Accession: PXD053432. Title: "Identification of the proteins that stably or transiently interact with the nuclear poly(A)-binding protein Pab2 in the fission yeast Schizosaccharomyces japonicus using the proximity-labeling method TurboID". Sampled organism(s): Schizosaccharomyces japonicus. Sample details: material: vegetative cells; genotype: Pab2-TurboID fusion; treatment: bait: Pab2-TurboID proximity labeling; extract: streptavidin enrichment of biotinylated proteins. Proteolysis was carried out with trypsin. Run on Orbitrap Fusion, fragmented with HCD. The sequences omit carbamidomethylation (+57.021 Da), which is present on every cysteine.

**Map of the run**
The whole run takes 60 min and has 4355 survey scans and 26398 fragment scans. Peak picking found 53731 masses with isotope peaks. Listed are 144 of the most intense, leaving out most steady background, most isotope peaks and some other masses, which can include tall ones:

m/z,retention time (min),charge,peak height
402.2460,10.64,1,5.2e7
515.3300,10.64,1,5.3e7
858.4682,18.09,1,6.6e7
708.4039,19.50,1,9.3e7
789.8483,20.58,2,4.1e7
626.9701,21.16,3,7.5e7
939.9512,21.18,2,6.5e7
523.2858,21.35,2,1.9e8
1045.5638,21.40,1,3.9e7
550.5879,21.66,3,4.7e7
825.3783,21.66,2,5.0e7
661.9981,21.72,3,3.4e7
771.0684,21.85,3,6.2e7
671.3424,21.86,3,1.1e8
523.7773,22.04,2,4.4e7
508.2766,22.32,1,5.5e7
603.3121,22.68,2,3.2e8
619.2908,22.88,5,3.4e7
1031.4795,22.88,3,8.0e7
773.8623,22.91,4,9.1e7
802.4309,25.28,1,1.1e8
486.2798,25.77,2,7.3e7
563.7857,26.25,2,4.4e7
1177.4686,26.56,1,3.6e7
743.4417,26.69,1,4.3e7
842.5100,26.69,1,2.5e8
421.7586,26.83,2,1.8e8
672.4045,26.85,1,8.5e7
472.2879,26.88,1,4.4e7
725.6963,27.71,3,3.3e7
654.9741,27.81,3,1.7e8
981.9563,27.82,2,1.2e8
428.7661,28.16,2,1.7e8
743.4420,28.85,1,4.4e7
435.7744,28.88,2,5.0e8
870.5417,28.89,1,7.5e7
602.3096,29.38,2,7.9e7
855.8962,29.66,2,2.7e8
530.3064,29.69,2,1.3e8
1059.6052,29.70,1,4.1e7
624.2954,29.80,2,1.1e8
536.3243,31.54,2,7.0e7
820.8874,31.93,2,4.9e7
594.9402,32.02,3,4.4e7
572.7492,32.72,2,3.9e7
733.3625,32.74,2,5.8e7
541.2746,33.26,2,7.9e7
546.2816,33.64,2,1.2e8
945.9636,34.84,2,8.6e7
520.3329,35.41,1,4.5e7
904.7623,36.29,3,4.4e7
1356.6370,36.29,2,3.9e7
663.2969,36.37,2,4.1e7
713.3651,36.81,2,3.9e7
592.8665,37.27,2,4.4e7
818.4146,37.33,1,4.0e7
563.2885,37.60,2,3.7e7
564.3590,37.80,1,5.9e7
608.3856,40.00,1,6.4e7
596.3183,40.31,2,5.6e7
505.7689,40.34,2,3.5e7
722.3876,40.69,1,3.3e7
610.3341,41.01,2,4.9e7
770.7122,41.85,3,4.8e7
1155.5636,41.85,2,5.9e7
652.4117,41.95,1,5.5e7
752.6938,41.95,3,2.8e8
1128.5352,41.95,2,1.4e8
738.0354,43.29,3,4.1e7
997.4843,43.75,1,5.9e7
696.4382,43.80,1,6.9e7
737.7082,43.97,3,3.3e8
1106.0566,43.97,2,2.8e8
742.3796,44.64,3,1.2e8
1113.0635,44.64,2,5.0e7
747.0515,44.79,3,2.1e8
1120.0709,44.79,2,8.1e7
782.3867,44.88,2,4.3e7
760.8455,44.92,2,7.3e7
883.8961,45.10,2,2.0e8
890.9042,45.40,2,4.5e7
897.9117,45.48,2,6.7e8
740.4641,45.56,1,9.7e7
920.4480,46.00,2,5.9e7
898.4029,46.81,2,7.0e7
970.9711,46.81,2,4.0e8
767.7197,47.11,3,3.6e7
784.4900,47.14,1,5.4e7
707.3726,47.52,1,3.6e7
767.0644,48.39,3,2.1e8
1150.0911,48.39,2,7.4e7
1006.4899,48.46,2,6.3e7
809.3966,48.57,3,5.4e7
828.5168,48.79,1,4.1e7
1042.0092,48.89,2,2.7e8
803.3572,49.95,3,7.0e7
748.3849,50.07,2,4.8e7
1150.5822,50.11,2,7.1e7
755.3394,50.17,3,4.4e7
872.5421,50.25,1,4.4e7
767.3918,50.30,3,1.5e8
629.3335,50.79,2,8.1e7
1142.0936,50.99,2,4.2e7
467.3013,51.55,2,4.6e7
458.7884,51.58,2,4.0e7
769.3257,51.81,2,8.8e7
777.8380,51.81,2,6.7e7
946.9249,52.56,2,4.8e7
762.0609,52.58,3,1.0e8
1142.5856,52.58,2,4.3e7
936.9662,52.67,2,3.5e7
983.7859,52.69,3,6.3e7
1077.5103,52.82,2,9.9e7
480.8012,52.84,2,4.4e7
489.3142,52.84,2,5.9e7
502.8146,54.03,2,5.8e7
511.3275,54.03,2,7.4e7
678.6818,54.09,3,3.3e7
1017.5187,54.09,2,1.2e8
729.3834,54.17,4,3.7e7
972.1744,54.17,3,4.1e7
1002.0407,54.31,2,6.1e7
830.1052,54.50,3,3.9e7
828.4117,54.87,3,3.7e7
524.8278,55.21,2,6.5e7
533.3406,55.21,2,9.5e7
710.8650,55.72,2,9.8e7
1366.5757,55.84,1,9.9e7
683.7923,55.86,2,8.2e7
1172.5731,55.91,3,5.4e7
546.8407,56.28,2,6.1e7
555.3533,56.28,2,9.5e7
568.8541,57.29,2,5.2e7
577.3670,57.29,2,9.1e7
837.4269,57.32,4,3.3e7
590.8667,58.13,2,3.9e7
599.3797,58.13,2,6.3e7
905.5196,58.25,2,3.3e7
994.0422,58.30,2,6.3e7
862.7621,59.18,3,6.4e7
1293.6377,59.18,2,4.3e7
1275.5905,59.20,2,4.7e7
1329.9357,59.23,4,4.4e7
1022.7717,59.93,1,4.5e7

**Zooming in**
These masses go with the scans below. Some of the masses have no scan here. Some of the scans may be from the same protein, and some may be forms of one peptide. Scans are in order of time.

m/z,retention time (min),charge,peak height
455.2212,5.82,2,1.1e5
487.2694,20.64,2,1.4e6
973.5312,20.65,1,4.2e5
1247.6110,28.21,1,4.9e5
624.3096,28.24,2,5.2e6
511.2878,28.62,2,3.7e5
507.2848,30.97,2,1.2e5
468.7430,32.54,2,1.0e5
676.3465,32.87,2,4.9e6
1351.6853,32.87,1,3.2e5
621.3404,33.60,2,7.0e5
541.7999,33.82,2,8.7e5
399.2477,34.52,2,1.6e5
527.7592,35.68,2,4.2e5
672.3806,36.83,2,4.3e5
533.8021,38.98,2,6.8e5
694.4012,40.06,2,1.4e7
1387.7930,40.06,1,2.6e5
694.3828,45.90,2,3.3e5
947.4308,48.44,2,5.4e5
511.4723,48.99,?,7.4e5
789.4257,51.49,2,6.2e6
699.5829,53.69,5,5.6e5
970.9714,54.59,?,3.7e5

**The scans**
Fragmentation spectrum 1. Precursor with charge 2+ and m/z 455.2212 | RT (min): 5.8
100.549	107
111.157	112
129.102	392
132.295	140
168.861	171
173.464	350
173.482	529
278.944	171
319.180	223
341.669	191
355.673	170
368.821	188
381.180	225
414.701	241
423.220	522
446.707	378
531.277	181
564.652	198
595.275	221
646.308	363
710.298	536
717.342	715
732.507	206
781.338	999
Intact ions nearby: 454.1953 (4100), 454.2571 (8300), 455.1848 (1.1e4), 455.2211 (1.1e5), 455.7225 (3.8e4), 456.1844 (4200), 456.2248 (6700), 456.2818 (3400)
Matches: {"KADVDM(+15.99)SK": 0.99}
Ion assignments:
100.549	107	n/a
111.157	112	n/a
129.102	392	y1-H2O
132.295	140	n/a
168.861	171	n/a
173.464	350	n/a
173.482	529	n/a
278.944	171	n/a
319.180	223	n/a
341.669	191	n/a
355.673	170	n/a
368.821	188	n/a
381.180	225	y3
414.701	241	n/a
423.220	522	precursor-CH4SO++
446.707	378	precursor-NH3++
531.277	181	y5-CH4SO
564.652	198	n/a
595.275	221	y5
646.308	363	y6-CH4SO
710.298	536	y6
717.342	715	y7-CH4SO
732.507	206	n/a
781.338	999	y7

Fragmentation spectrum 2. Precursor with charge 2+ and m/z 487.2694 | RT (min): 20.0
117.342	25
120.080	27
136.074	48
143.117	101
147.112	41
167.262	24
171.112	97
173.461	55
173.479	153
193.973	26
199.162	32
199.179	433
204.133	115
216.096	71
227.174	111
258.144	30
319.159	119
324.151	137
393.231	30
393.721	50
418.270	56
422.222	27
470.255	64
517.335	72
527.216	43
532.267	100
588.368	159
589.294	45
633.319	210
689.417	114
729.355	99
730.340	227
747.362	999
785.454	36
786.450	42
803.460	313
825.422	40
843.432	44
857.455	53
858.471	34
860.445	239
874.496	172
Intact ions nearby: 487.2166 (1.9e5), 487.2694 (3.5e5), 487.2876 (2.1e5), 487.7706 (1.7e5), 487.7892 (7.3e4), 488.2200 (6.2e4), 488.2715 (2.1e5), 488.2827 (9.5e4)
Matches: {"LLNTNVDGK": 0.99}
Ion assignments:
117.342	25	n/a
120.080	27	n/a
136.074	48	n/a
143.117	101	n/a
147.112	41	y1
167.262	24	n/a
171.112	97	n/a
173.461	55	n/a
173.479	153	n/a
193.973	26	n/a
199.162	32	n/a
199.179	433	a2
204.133	115	y2
216.096	71	int(NT)
227.174	111	b2
258.144	30	n/a
319.159	119	y3
324.151	137	n/a
393.231	30	n/a
393.721	50	n/a
418.270	56	n/a
422.222	27	n/a
470.255	64	n/a
517.335	72	n/a
527.216	43	n/a
532.267	100	y5
588.368	159	n/a
589.294	45	n/a
633.319	210	y6
689.417	114	n/a
729.355	99	y7-H2O
730.340	227	y7-NH3
747.362	999	y7
785.454	36	n/a
786.450	42	n/a
803.460	313	n/a
825.422	40	n/a
843.432	44	n/a
857.455	53	n/a
858.471	34	n/a
860.445	239	y8
874.496	172	n/a

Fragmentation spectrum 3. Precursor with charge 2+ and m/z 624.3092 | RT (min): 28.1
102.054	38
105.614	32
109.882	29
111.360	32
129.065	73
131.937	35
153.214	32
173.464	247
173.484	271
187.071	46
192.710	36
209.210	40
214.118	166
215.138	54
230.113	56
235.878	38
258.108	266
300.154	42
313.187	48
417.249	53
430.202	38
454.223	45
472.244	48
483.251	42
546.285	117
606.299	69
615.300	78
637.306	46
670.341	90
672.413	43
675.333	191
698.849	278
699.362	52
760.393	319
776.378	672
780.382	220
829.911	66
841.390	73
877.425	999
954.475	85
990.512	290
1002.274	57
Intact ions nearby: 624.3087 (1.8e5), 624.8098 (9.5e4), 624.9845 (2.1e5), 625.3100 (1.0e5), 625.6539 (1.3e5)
Matches: {"AGELTTEELER": 0.99}
Ion assignments:
102.054	38	Imm-E
105.614	32	n/a
109.882	29	n/a
111.360	32	n/a
129.065	73	b2
131.937	35	n/a
153.214	32	n/a
173.464	247	n/a
173.484	271	n/a
187.071	46	int(GE)
192.710	36	n/a
209.210	40	n/a
214.118	166	n/a
215.138	54	int(LT)
230.113	56	a3
235.878	38	n/a
258.108	266	b3
300.154	42	int(GEL)
313.187	48	n/a
417.249	53	y3
430.202	38	n/a
454.223	45	b5-H2O
472.244	48	b5
483.251	42	n/a
546.285	117	y4
606.299	69	n/a
615.300	78	precursor-H2O++
637.306	46	n/a
670.341	90	n/a
672.413	43	n/a
675.333	191	y5
698.849	278	n/a
699.362	52	n/a
760.393	319	n/a
776.378	672	y6
780.382	220	n/a
829.911	66	n/a
841.390	73	n/a
877.425	999	y7
954.475	85	n/a
990.512	290	y8
1002.274	57	n/a

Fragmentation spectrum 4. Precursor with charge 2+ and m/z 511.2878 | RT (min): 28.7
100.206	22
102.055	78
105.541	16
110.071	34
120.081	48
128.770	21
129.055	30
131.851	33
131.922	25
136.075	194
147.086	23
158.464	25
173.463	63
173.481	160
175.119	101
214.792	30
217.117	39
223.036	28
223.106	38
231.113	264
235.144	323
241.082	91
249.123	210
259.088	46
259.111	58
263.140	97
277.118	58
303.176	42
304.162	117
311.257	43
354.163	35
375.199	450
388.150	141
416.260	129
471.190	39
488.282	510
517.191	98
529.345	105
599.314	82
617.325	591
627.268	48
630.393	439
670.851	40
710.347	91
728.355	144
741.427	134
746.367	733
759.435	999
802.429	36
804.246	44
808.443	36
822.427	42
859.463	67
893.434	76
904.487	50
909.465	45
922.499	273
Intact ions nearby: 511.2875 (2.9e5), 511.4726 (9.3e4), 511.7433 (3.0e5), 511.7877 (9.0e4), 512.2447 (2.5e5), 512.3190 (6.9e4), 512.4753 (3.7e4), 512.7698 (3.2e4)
Matches: {"VYETIIQR": 0.99}
Ion assignments:
100.206	22	n/a
102.055	78	Imm-E
105.541	16	n/a
110.071	34	n/a
120.081	48	n/a
128.770	21	n/a
129.055	30	n/a
131.851	33	n/a
131.922	25	n/a
136.075	194	Imm-Y
147.086	23	n/a
158.464	25	n/a
173.463	63	n/a
173.481	160	n/a
175.119	101	y1
214.792	30	n/a
217.117	39	n/a
223.036	28	n/a
223.106	38	n/a
231.113	264	n/a
235.144	323	a2
241.082	91	n/a
249.123	210	n/a
259.088	46	n/a
259.111	58	n/a
263.140	97	b2
277.118	58	n/a
303.176	42	y2
304.162	117	n/a
311.257	43	n/a
354.163	35	n/a
375.199	450	n/a
388.150	141	n/a
416.260	129	y3
471.190	39	n/a
488.282	510	n/a
517.191	98	n/a
529.345	105	y4
599.314	82	n/a
617.325	591	n/a
627.268	48	n/a
630.393	439	y5
670.851	40	n/a
710.347	91	n/a
728.355	144	n/a
741.427	134	y6-H2O
746.367	733	n/a
759.435	999	y6
802.429	36	n/a
804.246	44	n/a
808.443	36	n/a
822.427	42	n/a
859.463	67	n/a
893.434	76	n/a
904.487	50	y7-H2O
909.465	45	n/a
922.499	273	y7
Another precursor seems to contribute: EFEELAER (2+, m/z 511.74): 277.118 = b2 | 304.162 = y2 | 375.199 = y3 | 488.282 = y4 | 617.325 = y5 | 746.367 = y6 | 893.434 = y7

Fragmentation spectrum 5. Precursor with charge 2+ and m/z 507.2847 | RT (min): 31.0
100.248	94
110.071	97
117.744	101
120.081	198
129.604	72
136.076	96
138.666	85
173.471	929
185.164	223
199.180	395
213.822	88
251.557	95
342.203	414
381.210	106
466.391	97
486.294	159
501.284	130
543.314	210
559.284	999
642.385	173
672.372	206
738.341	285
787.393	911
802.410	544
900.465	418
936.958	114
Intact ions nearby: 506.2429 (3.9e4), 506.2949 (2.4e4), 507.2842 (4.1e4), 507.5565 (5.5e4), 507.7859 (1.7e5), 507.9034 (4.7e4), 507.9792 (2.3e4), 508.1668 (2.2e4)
Matches: {"LIDIPASER": 0.99}
Ion assignments:
100.248	94	n/a
110.071	97	n/a
117.744	101	n/a
120.081	198	n/a
129.604	72	n/a
136.076	96	n/a
138.666	85	n/a
173.471	929	n/a
185.164	223	n/a
199.180	395	a2
213.822	88	n/a
251.557	95	n/a
342.203	414	b3
381.210	106	n/a
466.391	97	n/a
486.294	159	n/a
501.284	130	n/a
543.314	210	n/a
559.284	999	y5
642.385	173	n/a
672.372	206	y6
738.341	285	n/a
787.393	911	y7
802.410	544	n/a
900.465	418	n/a
936.958	114	n/a

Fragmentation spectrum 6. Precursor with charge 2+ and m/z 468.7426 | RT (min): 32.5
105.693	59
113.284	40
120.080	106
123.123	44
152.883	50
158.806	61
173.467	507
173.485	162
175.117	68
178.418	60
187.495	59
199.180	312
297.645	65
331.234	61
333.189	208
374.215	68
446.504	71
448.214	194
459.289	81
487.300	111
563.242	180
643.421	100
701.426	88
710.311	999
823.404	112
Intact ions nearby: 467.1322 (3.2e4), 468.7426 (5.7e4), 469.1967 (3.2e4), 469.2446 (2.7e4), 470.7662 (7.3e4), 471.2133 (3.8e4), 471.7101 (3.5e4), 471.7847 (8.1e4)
Matches: {"LIFDDGTR": 0.99}
Ion assignments:
105.693	59	n/a
113.284	40	n/a
120.080	106	Imm-F
123.123	44	n/a
152.883	50	n/a
158.806	61	n/a
173.467	507	n/a
173.485	162	n/a
175.117	68	y1
178.418	60	n/a
187.495	59	n/a
199.180	312	a2
297.645	65	n/a
331.234	61	n/a
333.189	208	y3
374.215	68	n/a
446.504	71	n/a
448.214	194	y4
459.289	81	n/a
487.300	111	n/a
563.242	180	y5
643.421	100	n/a
701.426	88	n/a
710.311	999	y6
823.404	112	y7

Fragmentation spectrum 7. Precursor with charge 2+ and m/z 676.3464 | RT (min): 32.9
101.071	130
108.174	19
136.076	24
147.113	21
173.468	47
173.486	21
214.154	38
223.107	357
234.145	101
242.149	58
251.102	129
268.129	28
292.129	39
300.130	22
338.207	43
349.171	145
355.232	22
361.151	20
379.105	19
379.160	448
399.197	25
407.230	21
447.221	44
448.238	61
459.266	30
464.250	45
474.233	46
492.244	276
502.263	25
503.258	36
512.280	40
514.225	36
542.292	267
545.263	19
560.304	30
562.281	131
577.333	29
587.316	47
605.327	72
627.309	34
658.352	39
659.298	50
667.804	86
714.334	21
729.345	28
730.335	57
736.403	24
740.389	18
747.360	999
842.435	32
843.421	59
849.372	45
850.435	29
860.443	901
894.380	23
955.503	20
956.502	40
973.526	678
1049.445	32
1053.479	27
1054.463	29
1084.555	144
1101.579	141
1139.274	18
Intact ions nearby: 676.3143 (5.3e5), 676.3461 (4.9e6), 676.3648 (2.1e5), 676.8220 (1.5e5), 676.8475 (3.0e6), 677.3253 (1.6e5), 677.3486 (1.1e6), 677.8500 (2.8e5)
Matches: {"SYQLLANNVDSK": 0.99}
Ion assignments:
101.071	130	Imm-Q
108.174	19	n/a
136.076	24	Imm-Y
147.113	21	y1
173.468	47	n/a
173.486	21	n/a
214.154	38	int(QL-CO)
223.107	357	a2
234.145	101	y2
242.149	58	int(QL)
251.102	129	b2
268.129	28	n/a
292.129	39	int(YQ)
300.130	22	int(ANN)
338.207	43	n/a
349.171	145	y3
355.232	22	int(QLL)
361.151	20	b3-H2O
379.105	19	n/a
379.160	448	b3
399.197	25	int(ANNV)
407.230	21	n/a
447.221	44	n/a
448.238	61	y4
459.266	30	n/a
464.250	45	a4
474.233	46	b4-H2O
492.244	276	b4
502.263	25	n/a
503.258	36	n/a
512.280	40	n/a
514.225	36	n/a
542.292	267	y10-H2O++
545.263	19	n/a
560.304	30	n/a
562.281	131	y5
577.333	29	a5
587.316	47	b5-H2O
605.327	72	b5
627.309	34	n/a
658.352	39	b6-H2O
659.298	50	y6-NH3
667.804	86	n/a
714.334	21	n/a
729.345	28	y7-H2O
730.335	57	y7-NH3
736.403	24	n/a
740.389	18	n/a
747.360	999	y7
842.435	32	y8-H2O
843.421	59	y8-NH3
849.372	45	n/a
850.435	29	n/a
860.443	901	y8
894.380	23	n/a
955.503	20	n/a
956.502	40	y9-NH3
973.526	678	y9
1049.445	32	n/a
1053.479	27	n/a
1054.463	29	n/a
1084.555	144	y10-NH3
1101.579	141	y10
1139.274	18	n/a

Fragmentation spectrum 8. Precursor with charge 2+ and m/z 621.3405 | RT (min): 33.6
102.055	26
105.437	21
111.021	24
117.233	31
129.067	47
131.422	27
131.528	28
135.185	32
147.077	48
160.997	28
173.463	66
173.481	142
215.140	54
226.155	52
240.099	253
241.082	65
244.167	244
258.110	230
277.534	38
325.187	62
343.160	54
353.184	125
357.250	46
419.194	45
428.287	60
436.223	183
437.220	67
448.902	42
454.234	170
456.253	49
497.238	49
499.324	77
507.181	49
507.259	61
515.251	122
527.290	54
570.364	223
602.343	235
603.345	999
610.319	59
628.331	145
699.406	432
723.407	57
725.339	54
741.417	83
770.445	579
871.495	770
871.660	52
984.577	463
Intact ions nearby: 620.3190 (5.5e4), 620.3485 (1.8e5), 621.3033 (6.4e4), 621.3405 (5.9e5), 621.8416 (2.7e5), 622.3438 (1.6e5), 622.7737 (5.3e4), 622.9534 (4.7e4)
Matches: {"EQLTAEAAALPK": 0.99}
Ion assignments:
102.055	26	a1
105.437	21	n/a
111.021	24	n/a
117.233	31	n/a
129.067	47	n/a
131.422	27	n/a
131.528	28	n/a
135.185	32	n/a
147.077	48	n/a
160.997	28	n/a
173.463	66	n/a
173.481	142	n/a
215.140	54	int(LT)
226.155	52	y2-H2O
240.099	253	b2-H2O
241.082	65	b2-NH3
244.167	244	y2
258.110	230	b2
277.534	38	n/a
325.187	62	n/a
343.160	54	n/a
353.184	125	b3-H2O
357.250	46	y3
419.194	45	n/a
428.287	60	y4
436.223	183	n/a
437.220	67	n/a
448.902	42	n/a
454.234	170	b4-H2O
456.253	49	n/a
497.238	49	n/a
499.324	77	y5
507.181	49	n/a
507.259	61	n/a
515.251	122	n/a
527.290	54	n/a
570.364	223	y6
602.343	235	n/a
603.345	999	n/a
610.319	59	n/a
628.331	145	n/a
699.406	432	y7
723.407	57	n/a
725.339	54	n/a
741.417	83	n/a
770.445	579	y8
871.495	770	y9
871.660	52	n/a
984.577	463	y10

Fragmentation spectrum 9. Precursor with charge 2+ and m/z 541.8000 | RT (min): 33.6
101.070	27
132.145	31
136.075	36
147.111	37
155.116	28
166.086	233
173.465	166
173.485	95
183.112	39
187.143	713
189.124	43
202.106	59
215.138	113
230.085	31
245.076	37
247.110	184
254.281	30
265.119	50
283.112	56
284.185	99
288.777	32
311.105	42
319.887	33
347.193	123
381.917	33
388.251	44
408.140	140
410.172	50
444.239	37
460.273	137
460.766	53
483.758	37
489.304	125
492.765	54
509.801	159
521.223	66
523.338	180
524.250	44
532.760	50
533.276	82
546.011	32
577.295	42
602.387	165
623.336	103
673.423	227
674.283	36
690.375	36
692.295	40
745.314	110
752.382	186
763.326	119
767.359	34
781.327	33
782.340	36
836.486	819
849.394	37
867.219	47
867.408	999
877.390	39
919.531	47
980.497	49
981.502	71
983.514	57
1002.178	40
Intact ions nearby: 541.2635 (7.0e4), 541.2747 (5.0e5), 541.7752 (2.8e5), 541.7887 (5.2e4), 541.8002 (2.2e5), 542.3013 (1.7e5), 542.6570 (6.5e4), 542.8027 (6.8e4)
Matches: {"VM(+15.99)YALTQIK": 0.99}
Ion assignments:
101.070	27	Imm-Q
132.145	31	n/a
136.075	36	Imm-Y
147.111	37	y1
155.116	28	n/a
166.086	233	n/a
173.465	166	n/a
173.485	95	n/a
183.112	39	b2-CH4SO
187.143	713	n/a
189.124	43	n/a
202.106	59	n/a
215.138	113	n/a
230.085	31	n/a
245.076	37	n/a
247.110	184	b2
254.281	30	n/a
265.119	50	n/a
283.112	56	n/a
284.185	99	n/a
288.777	32	n/a
311.105	42	n/a
319.887	33	n/a
347.193	123	n/a
381.917	33	n/a
388.251	44	y3
408.140	140	n/a
410.172	50	b3
444.239	37	n/a
460.273	137	n/a
460.766	53	n/a
483.758	37	y8-NH3++
489.304	125	y4
492.765	54	n/a
509.801	159	precursor-CH4SO++
521.223	66	n/a
523.338	180	n/a
524.250	44	n/a
532.760	50	n/a
533.276	82	precursor-NH3++
546.011	32	n/a
577.295	42	n/a
602.387	165	y5
623.336	103	n/a
673.423	227	y6
674.283	36	n/a
690.375	36	n/a
692.295	40	n/a
745.314	110	n/a
752.382	186	n/a
763.326	119	n/a
767.359	34	n/a
781.327	33	n/a
782.340	36	n/a
836.486	819	y7
849.394	37	n/a
867.219	47	n/a
867.408	999	n/a
877.390	39	n/a
919.531	47	n/a
980.497	49	n/a
981.502	71	n/a
983.514	57	y8
1002.178	40	n/a
Another precursor seems to contribute: TLDEYLAEK (2+, m/z 541.27): 215.138 = b2 | 347.193 = y3 | 460.273 = y4 | 623.336 = y5 | 752.382 = y6 | 867.408 = y7 | 980.497 = y8

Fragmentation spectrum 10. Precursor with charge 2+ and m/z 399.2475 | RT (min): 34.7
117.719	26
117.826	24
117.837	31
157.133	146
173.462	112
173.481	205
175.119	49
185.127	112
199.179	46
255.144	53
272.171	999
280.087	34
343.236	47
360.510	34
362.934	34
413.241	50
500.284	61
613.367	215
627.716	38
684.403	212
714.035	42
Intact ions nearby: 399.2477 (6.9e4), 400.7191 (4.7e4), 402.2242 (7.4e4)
Matches: {"IALLDPR": 0.98}
Ion assignments:
117.719	26	n/a
117.826	24	n/a
117.837	31	n/a
157.133	146	a2
173.462	112	n/a
173.481	205	n/a
175.119	49	y1
185.127	112	b2
199.179	46	n/a
255.144	53	y2-NH3
272.171	999	y2
280.087	34	n/a
343.236	47	n/a
360.510	34	n/a
362.934	34	n/a
413.241	50	int(ALLD)
500.284	61	y4
613.367	215	y5
627.716	38	n/a
684.403	212	y6
714.035	42	n/a

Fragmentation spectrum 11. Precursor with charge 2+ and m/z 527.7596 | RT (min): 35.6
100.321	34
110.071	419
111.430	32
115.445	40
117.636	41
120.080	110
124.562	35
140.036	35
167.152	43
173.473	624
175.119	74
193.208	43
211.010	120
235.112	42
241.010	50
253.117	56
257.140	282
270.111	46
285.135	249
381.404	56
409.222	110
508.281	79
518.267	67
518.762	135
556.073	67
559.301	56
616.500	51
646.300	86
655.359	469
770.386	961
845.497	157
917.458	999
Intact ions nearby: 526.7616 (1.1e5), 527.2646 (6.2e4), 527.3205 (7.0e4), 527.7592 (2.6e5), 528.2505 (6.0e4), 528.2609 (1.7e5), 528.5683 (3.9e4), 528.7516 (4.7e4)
Matches: {"HFDFVAYR": 0.99}
Ion assignments:
100.321	34	n/a
110.071	419	Imm-H
111.430	32	n/a
115.445	40	n/a
117.636	41	n/a
120.080	110	Imm-F
124.562	35	n/a
140.036	35	n/a
167.152	43	n/a
173.473	624	n/a
175.119	74	y1
193.208	43	n/a
211.010	120	n/a
235.112	42	n/a
241.010	50	n/a
253.117	56	n/a
257.140	282	a2
270.111	46	n/a
285.135	249	b2
381.404	56	n/a
409.222	110	y3
508.281	79	n/a
518.267	67	n/a
518.762	135	precursor-H2O++
556.073	67	n/a
559.301	56	n/a
616.500	51	n/a
646.300	86	b5
655.359	469	y5
770.386	961	y6
845.497	157	n/a
917.458	999	y7

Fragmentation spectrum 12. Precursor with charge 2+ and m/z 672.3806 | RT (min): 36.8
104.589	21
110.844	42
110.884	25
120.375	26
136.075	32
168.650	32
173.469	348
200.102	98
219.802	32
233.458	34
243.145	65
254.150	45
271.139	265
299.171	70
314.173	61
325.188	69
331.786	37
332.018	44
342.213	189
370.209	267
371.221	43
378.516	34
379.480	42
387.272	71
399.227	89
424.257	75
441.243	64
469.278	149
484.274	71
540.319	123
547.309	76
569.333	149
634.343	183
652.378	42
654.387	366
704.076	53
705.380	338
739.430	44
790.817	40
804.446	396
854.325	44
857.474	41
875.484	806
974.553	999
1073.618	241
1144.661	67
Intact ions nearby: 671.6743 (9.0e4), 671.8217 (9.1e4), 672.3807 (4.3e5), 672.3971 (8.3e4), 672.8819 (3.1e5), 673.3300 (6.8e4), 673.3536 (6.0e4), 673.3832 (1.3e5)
Matches: {"AGAAVVAVASASELK": 0.99}
Ion assignments:
104.589	21	n/a
110.844	42	n/a
110.884	25	n/a
120.375	26	n/a
136.075	32	n/a
168.650	32	n/a
173.469	348	n/a
200.102	98	b3
219.802	32	n/a
233.458	34	n/a
243.145	65	a4
254.150	45	n/a
271.139	265	b4
299.171	70	int(GAAV)
314.173	61	n/a
325.188	69	n/a
331.786	37	n/a
332.018	44	n/a
342.213	189	a5
370.209	267	b5
371.221	43	n/a
378.516	34	n/a
379.480	42	n/a
387.272	71	n/a
399.227	89	n/a
424.257	75	n/a
441.243	64	n/a
469.278	149	b6
484.274	71	n/a
540.319	123	b7
547.309	76	y5
569.333	149	n/a
634.343	183	y6
652.378	42	n/a
654.387	366	n/a
704.076	53	n/a
705.380	338	y7
739.430	44	n/a
790.817	40	n/a
804.446	396	y8
854.325	44	n/a
857.474	41	y9-H2O
875.484	806	y9
974.553	999	y10
1073.618	241	y11
1144.661	67	y12

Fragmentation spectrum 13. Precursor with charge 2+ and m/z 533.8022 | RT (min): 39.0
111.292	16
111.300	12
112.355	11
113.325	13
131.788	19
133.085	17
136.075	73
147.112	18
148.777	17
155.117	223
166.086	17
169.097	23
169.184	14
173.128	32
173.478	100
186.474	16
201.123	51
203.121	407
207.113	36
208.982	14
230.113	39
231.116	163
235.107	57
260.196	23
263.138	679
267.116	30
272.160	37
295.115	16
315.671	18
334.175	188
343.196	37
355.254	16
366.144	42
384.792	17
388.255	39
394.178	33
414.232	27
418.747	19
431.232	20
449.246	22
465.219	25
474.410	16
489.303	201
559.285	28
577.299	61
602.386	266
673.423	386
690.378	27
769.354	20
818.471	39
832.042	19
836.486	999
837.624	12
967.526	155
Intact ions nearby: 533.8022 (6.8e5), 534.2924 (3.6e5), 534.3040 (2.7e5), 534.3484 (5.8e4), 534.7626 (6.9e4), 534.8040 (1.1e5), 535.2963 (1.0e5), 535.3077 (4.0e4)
Relative to scan 9, the neutral mass is about 16.00 Da lighter. Shared peaks include scan 9's y1, y3, y4, y5, y6 and y7. Shifted by that mass: scan 9's b2 to 231.116, b3 to 394.178, y8 to 967.526.
Matches: {"VMYALTQIK": 0.99}
Ion assignments:
111.292	16	n/a
111.300	12	n/a
112.355	11	n/a
113.325	13	n/a
131.788	19	n/a
133.085	17	n/a
136.075	73	Imm-Y
147.112	18	y1
148.777	17	n/a
155.117	223	n/a
166.086	17	n/a
169.097	23	n/a
169.184	14	n/a
173.128	32	n/a
173.478	100	n/a
186.474	16	n/a
201.123	51	n/a
203.121	407	a2
207.113	36	int(YA-CO)
208.982	14	n/a
230.113	39	int(TQ)
231.116	163	b2
235.107	57	int(YA)
260.196	23	y2
263.138	679	n/a
267.116	30	n/a
272.160	37	n/a
295.115	16	n/a
315.671	18	n/a
334.175	188	n/a
343.196	37	int(LTQ)
355.254	16	n/a
366.144	42	n/a
384.792	17	n/a
388.255	39	y3
394.178	33	b3
414.232	27	int(ALTQ)
418.747	19	y7++
431.232	20	n/a
449.246	22	n/a
465.219	25	b4
474.410	16	n/a
489.303	201	y4
559.285	28	n/a
577.299	61	n/a
602.386	266	y5
673.423	386	y6
690.378	27	n/a
769.354	20	n/a
818.471	39	y7-H2O
832.042	19	n/a
836.486	999	y7
837.624	12	n/a
967.526	155	y8

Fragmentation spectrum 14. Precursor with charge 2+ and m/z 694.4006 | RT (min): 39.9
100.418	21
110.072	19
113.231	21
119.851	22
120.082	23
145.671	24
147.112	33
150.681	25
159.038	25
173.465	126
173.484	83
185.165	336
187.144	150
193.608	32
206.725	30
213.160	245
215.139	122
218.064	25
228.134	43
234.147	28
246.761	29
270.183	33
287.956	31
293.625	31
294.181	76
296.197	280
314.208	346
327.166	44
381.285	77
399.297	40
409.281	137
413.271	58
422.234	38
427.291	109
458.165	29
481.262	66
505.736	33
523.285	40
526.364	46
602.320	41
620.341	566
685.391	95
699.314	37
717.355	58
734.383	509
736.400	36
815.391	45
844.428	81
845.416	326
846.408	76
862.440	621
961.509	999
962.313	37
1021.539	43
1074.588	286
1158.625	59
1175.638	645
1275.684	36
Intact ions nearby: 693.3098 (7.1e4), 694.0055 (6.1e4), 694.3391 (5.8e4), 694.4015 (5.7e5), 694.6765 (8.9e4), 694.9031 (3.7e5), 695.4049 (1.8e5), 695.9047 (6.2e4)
Matches: {"LVTIVQNPTQFK": 0.99}
Ion assignments:
100.418	21	n/a
110.072	19	n/a
113.231	21	n/a
119.851	22	n/a
120.082	23	Imm-F
145.671	24	n/a
147.112	33	y1
150.681	25	n/a
159.038	25	n/a
173.465	126	n/a
173.484	83	n/a
185.165	336	a2
187.144	150	int(TI-CO)
193.608	32	n/a
206.725	30	n/a
213.160	245	b2
215.139	122	int(TI)
218.064	25	n/a
228.134	43	int(VQ)
234.147	28	n/a
246.761	29	n/a
270.183	33	n/a
287.956	31	n/a
293.625	31	n/a
294.181	76	y2
296.197	280	b3-H2O
314.208	346	b3
327.166	44	int(PTQ)
381.285	77	n/a
399.297	40	a4
409.281	137	b4-H2O
413.271	58	n/a
422.234	38	n/a
427.291	109	b4
458.165	29	n/a
481.262	66	y8++
505.736	33	n/a
523.285	40	y4
526.364	46	b5
602.320	41	n/a
620.341	566	y5
685.391	95	precursor-H2O++
699.314	37	n/a
717.355	58	y6-NH3
734.383	509	y6
736.400	36	n/a
815.391	45	n/a
844.428	81	y7-H2O
845.416	326	y7-NH3
846.408	76	n/a
862.440	621	y7
961.509	999	y8
962.313	37	n/a
1021.539	43	n/a
1074.588	286	y9
1158.625	59	y10-NH3
1175.638	645	y10
1275.684	36	n/a

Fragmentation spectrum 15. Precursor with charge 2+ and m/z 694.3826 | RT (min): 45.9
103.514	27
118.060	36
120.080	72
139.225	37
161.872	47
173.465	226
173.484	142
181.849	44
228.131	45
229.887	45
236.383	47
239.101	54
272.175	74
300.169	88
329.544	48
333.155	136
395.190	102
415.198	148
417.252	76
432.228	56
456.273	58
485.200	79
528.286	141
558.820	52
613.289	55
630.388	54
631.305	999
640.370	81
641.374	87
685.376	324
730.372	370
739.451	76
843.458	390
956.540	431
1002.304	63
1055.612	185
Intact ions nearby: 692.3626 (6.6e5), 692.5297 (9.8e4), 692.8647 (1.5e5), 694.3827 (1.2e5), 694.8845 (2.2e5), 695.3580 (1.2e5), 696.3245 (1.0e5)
Matches: {"QGFVLLVPSNADK": 0.90}
Ion assignments:
103.514	27	n/a
118.060	36	n/a
120.080	72	Imm-F
139.225	37	n/a
161.872	47	n/a
173.465	226	n/a
173.484	142	n/a
181.849	44	n/a
228.131	45	n/a
229.887	45	n/a
236.383	47	n/a
239.101	54	n/a
272.175	74	n/a
300.169	88	n/a
329.544	48	n/a
333.155	136	b3
395.190	102	n/a
415.198	148	b4-NH3
417.252	76	int(GFVL)
432.228	56	b4
456.273	58	n/a
485.200	79	int(PSNAD)
528.286	141	b5-NH3
558.820	52	n/a
613.289	55	y6-H2O
630.388	54	n/a
631.305	999	y6
640.370	81	n/a
641.374	87	n/a
685.376	324	precursor-H2O++
730.372	370	y7
739.451	76	b7-H2O
843.458	390	y8
956.540	431	y9
1002.304	63	n/a
1055.612	185	y10

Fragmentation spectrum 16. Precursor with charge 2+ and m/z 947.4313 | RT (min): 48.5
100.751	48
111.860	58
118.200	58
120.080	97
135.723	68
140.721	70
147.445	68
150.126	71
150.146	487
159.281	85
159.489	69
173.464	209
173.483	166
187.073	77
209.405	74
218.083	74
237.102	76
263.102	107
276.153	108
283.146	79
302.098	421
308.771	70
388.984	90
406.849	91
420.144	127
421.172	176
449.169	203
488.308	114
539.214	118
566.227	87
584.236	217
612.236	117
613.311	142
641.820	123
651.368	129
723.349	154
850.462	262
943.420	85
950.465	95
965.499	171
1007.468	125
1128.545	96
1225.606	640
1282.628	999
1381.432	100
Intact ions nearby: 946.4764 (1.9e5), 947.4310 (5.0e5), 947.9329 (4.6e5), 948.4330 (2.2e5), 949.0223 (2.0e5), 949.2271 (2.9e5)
Matches: {"GEDFYGPYDAQYLVEK": 0.99}
Ion assignments:
100.751	48	n/a
111.860	58	n/a
118.200	58	n/a
120.080	97	Imm-F
135.723	68	n/a
140.721	70	n/a
147.445	68	n/a
150.126	71	n/a
150.146	487	n/a
159.281	85	n/a
159.489	69	n/a
173.464	209	n/a
173.483	166	n/a
187.073	77	b2
209.405	74	n/a
218.083	74	n/a
237.102	76	n/a
263.102	107	int(DF)
276.153	108	y2
283.146	79	n/a
302.098	421	b3
308.771	70	n/a
388.984	90	n/a
406.849	91	n/a
420.144	127	n/a
421.172	176	a4
449.169	203	b4
488.308	114	y4
539.214	118	n/a
566.227	87	n/a
584.236	217	a5
612.236	117	b5
613.311	142	y10++
641.820	123	y11++
651.368	129	y5
723.349	154	y12++
850.462	262	y7
943.420	85	n/a
950.465	95	n/a
965.499	171	y8
1007.468	125	n/a
1128.545	96	y9
1225.606	640	y10
1282.628	999	y11
1381.432	100	n/a

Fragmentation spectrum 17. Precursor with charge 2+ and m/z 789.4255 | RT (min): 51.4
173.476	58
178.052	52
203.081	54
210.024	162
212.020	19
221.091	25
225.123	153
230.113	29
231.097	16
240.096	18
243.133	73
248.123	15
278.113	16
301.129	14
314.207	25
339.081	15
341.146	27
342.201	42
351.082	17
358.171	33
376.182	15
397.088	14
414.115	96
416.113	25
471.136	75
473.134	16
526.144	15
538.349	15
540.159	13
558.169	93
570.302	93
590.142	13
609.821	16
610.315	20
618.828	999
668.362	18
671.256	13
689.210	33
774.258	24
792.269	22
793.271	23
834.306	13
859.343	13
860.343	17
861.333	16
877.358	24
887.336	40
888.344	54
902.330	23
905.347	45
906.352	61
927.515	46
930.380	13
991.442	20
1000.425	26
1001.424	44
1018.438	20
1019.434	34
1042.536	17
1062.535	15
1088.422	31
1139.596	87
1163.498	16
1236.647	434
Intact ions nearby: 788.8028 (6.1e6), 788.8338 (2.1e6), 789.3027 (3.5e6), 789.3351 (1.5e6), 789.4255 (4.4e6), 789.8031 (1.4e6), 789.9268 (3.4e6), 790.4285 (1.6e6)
Matches: {"(+42.01)-SLVPPDNFQHILR": 0.99}
Ion assignments:
173.476	58	n/a
178.052	52	n/a
203.081	54	n/a
210.024	162	n/a
212.020	19	n/a
221.091	25	n/a
225.123	153	b2-H2O
230.113	29	n/a
231.097	16	n/a
240.096	18	n/a
243.133	73	b2
248.123	15	n/a
278.113	16	n/a
301.129	14	n/a
314.207	25	a3
339.081	15	n/a
341.146	27	n/a
342.201	42	b3
351.082	17	n/a
358.171	33	n/a
376.182	15	n/a
397.088	14	n/a
414.115	96	n/a
416.113	25	n/a
471.136	75	n/a
473.134	16	n/a
526.144	15	n/a
538.349	15	y4
540.159	13	n/a
558.169	93	n/a
570.302	93	y9++
590.142	13	n/a
609.821	16	y10-H2O++
610.315	20	y10-NH3++
618.828	999	y10++
668.362	18	y11++
671.256	13	n/a
689.210	33	n/a
774.258	24	n/a
792.269	22	n/a
793.271	23	n/a
834.306	13	n/a
859.343	13	n/a
860.343	17	n/a
861.333	16	n/a
877.358	24	n/a
887.336	40	n/a
888.344	54	n/a
902.330	23	n/a
905.347	45	n/a
906.352	61	n/a
927.515	46	y7
930.380	13	n/a
991.442	20	n/a
1000.425	26	n/a
1001.424	44	n/a
1018.438	20	n/a
1019.434	34	n/a
1042.536	17	y8
1062.535	15	n/a
1088.422	31	n/a
1139.596	87	y9
1163.498	16	n/a
1236.647	434	y10

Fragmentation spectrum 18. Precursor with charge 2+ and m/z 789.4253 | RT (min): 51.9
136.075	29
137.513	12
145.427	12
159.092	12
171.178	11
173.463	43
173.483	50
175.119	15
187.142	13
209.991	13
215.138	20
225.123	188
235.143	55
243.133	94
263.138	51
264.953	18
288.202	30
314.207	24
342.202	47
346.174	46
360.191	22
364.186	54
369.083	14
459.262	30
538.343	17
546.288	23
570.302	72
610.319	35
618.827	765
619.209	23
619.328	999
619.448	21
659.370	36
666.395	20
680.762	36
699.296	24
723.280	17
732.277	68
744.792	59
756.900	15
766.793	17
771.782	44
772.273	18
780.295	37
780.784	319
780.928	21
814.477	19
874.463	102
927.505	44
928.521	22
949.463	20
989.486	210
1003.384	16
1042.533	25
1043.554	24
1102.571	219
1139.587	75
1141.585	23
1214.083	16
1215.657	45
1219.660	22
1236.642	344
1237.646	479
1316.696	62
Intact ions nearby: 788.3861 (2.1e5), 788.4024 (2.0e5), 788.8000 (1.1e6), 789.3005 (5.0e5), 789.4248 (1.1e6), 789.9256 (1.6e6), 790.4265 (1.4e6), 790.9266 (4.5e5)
Same precursor as scan 17. Shared peaks include scan 17's b3, y4, y7, y8, y9, y9++, y10 and y10++.
Matches: {"(+42.01)-SLVPPDNFQHILR": 0.99}
Ion assignments:
136.075	29	n/a
137.513	12	n/a
145.427	12	n/a
159.092	12	n/a
171.178	11	n/a
173.463	43	n/a
173.483	50	n/a
175.119	15	y1
187.142	13	n/a
209.991	13	n/a
215.138	20	a2
225.123	188	b2-H2O
235.143	55	n/a
243.133	94	b2
263.138	51	n/a
264.953	18	n/a
288.202	30	y2
314.207	24	a3
342.202	47	b3
346.174	46	n/a
360.191	22	n/a
364.186	54	n/a
369.083	14	n/a
459.262	30	n/a
538.343	17	y4
546.288	23	n/a
570.302	72	y9++
610.319	35	y10-NH3++
618.827	765	y10++
619.209	23	n/a
619.328	999	y10++ isotope
619.448	21	n/a
659.370	36	n/a
666.395	20	y5
680.762	36	n/a
699.296	24	n/a
723.280	17	n/a
732.277	68	n/a
744.792	59	n/a
756.900	15	n/a
766.793	17	n/a
771.782	44	n/a
772.273	18	n/a
780.295	37	n/a
780.784	319	n/a
780.928	21	n/a
814.477	19	n/a
874.463	102	n/a
927.505	44	y7
928.521	22	n/a
949.463	20	n/a
989.486	210	n/a
1003.384	16	n/a
1042.533	25	y8
1043.554	24	n/a
1102.571	219	n/a
1139.587	75	y9
1141.585	23	n/a
1214.083	16	n/a
1215.657	45	n/a
1219.660	22	n/a
1236.642	344	y10
1237.646	479	y10 isotope
1316.696	62	n/a

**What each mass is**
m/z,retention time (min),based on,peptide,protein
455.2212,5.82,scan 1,KADVDM(+15.99)SK,rps18b
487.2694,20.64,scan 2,LLNTNVDGK,rps18b
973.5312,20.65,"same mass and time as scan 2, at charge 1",LLNTNVDGK,rps18b
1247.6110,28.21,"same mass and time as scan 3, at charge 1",AGELTTEELER,rps18b
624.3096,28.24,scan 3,AGELTTEELER,rps18b
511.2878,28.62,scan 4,VYETIIQR,sua1
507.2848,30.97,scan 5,LIDIPASER,bgs4
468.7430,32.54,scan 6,LIFDDGTR,bgs4
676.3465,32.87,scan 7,SYQLLANNVDSK,rps18b
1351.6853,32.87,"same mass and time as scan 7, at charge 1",SYQLLANNVDSK,rps18b
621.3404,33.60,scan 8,EQLTAEAAALPK,sua1
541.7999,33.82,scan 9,VM(+15.99)YALTQIK,rps18b
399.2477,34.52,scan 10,IALLDPR,sua1
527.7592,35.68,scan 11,HFDFVAYR,sua1
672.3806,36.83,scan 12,AGAAVVAVASASELK,sua1
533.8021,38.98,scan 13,VMYALTQIK,rps18b
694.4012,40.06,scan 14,LVTIVQNPTQFK,rps18b
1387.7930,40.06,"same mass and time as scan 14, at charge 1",LVTIVQNPTQFK,rps18b
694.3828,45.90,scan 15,QGFVLLVPSNADK,sua1
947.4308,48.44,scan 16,GEDFYGPYDAQYLVEK,sua1
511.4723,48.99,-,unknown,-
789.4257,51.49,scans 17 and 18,(+42.01)-SLVPPDNFQHILR,rps18b
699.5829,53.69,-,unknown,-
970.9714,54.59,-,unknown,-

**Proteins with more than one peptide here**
- Scans 1, 2, 3, 7, 9, 13, 14, 17 and 18: 7 peptides of 40S ribosomal protein S18 (rps18b, B6K1D5). These scans cover residues 2-23, 26-34, 47-54, 56-78 and 95-106 of its 152 residues.
- Scans 4, 8, 10, 11, 12, 15 and 16: 7 peptides of Sulfate adenylyltransferase (sua1, B6K4C0). These scans cover residues 21-32, 100-106, 167-174, 242-249, 302-317, 394-406 and 444-458 of its 492 residues.
- Scans 5 and 6: 2 peptides of 1,3-beta-glucan synthase (bgs4, B6K320). These scans cover residues 460-476 of its 1910 residues.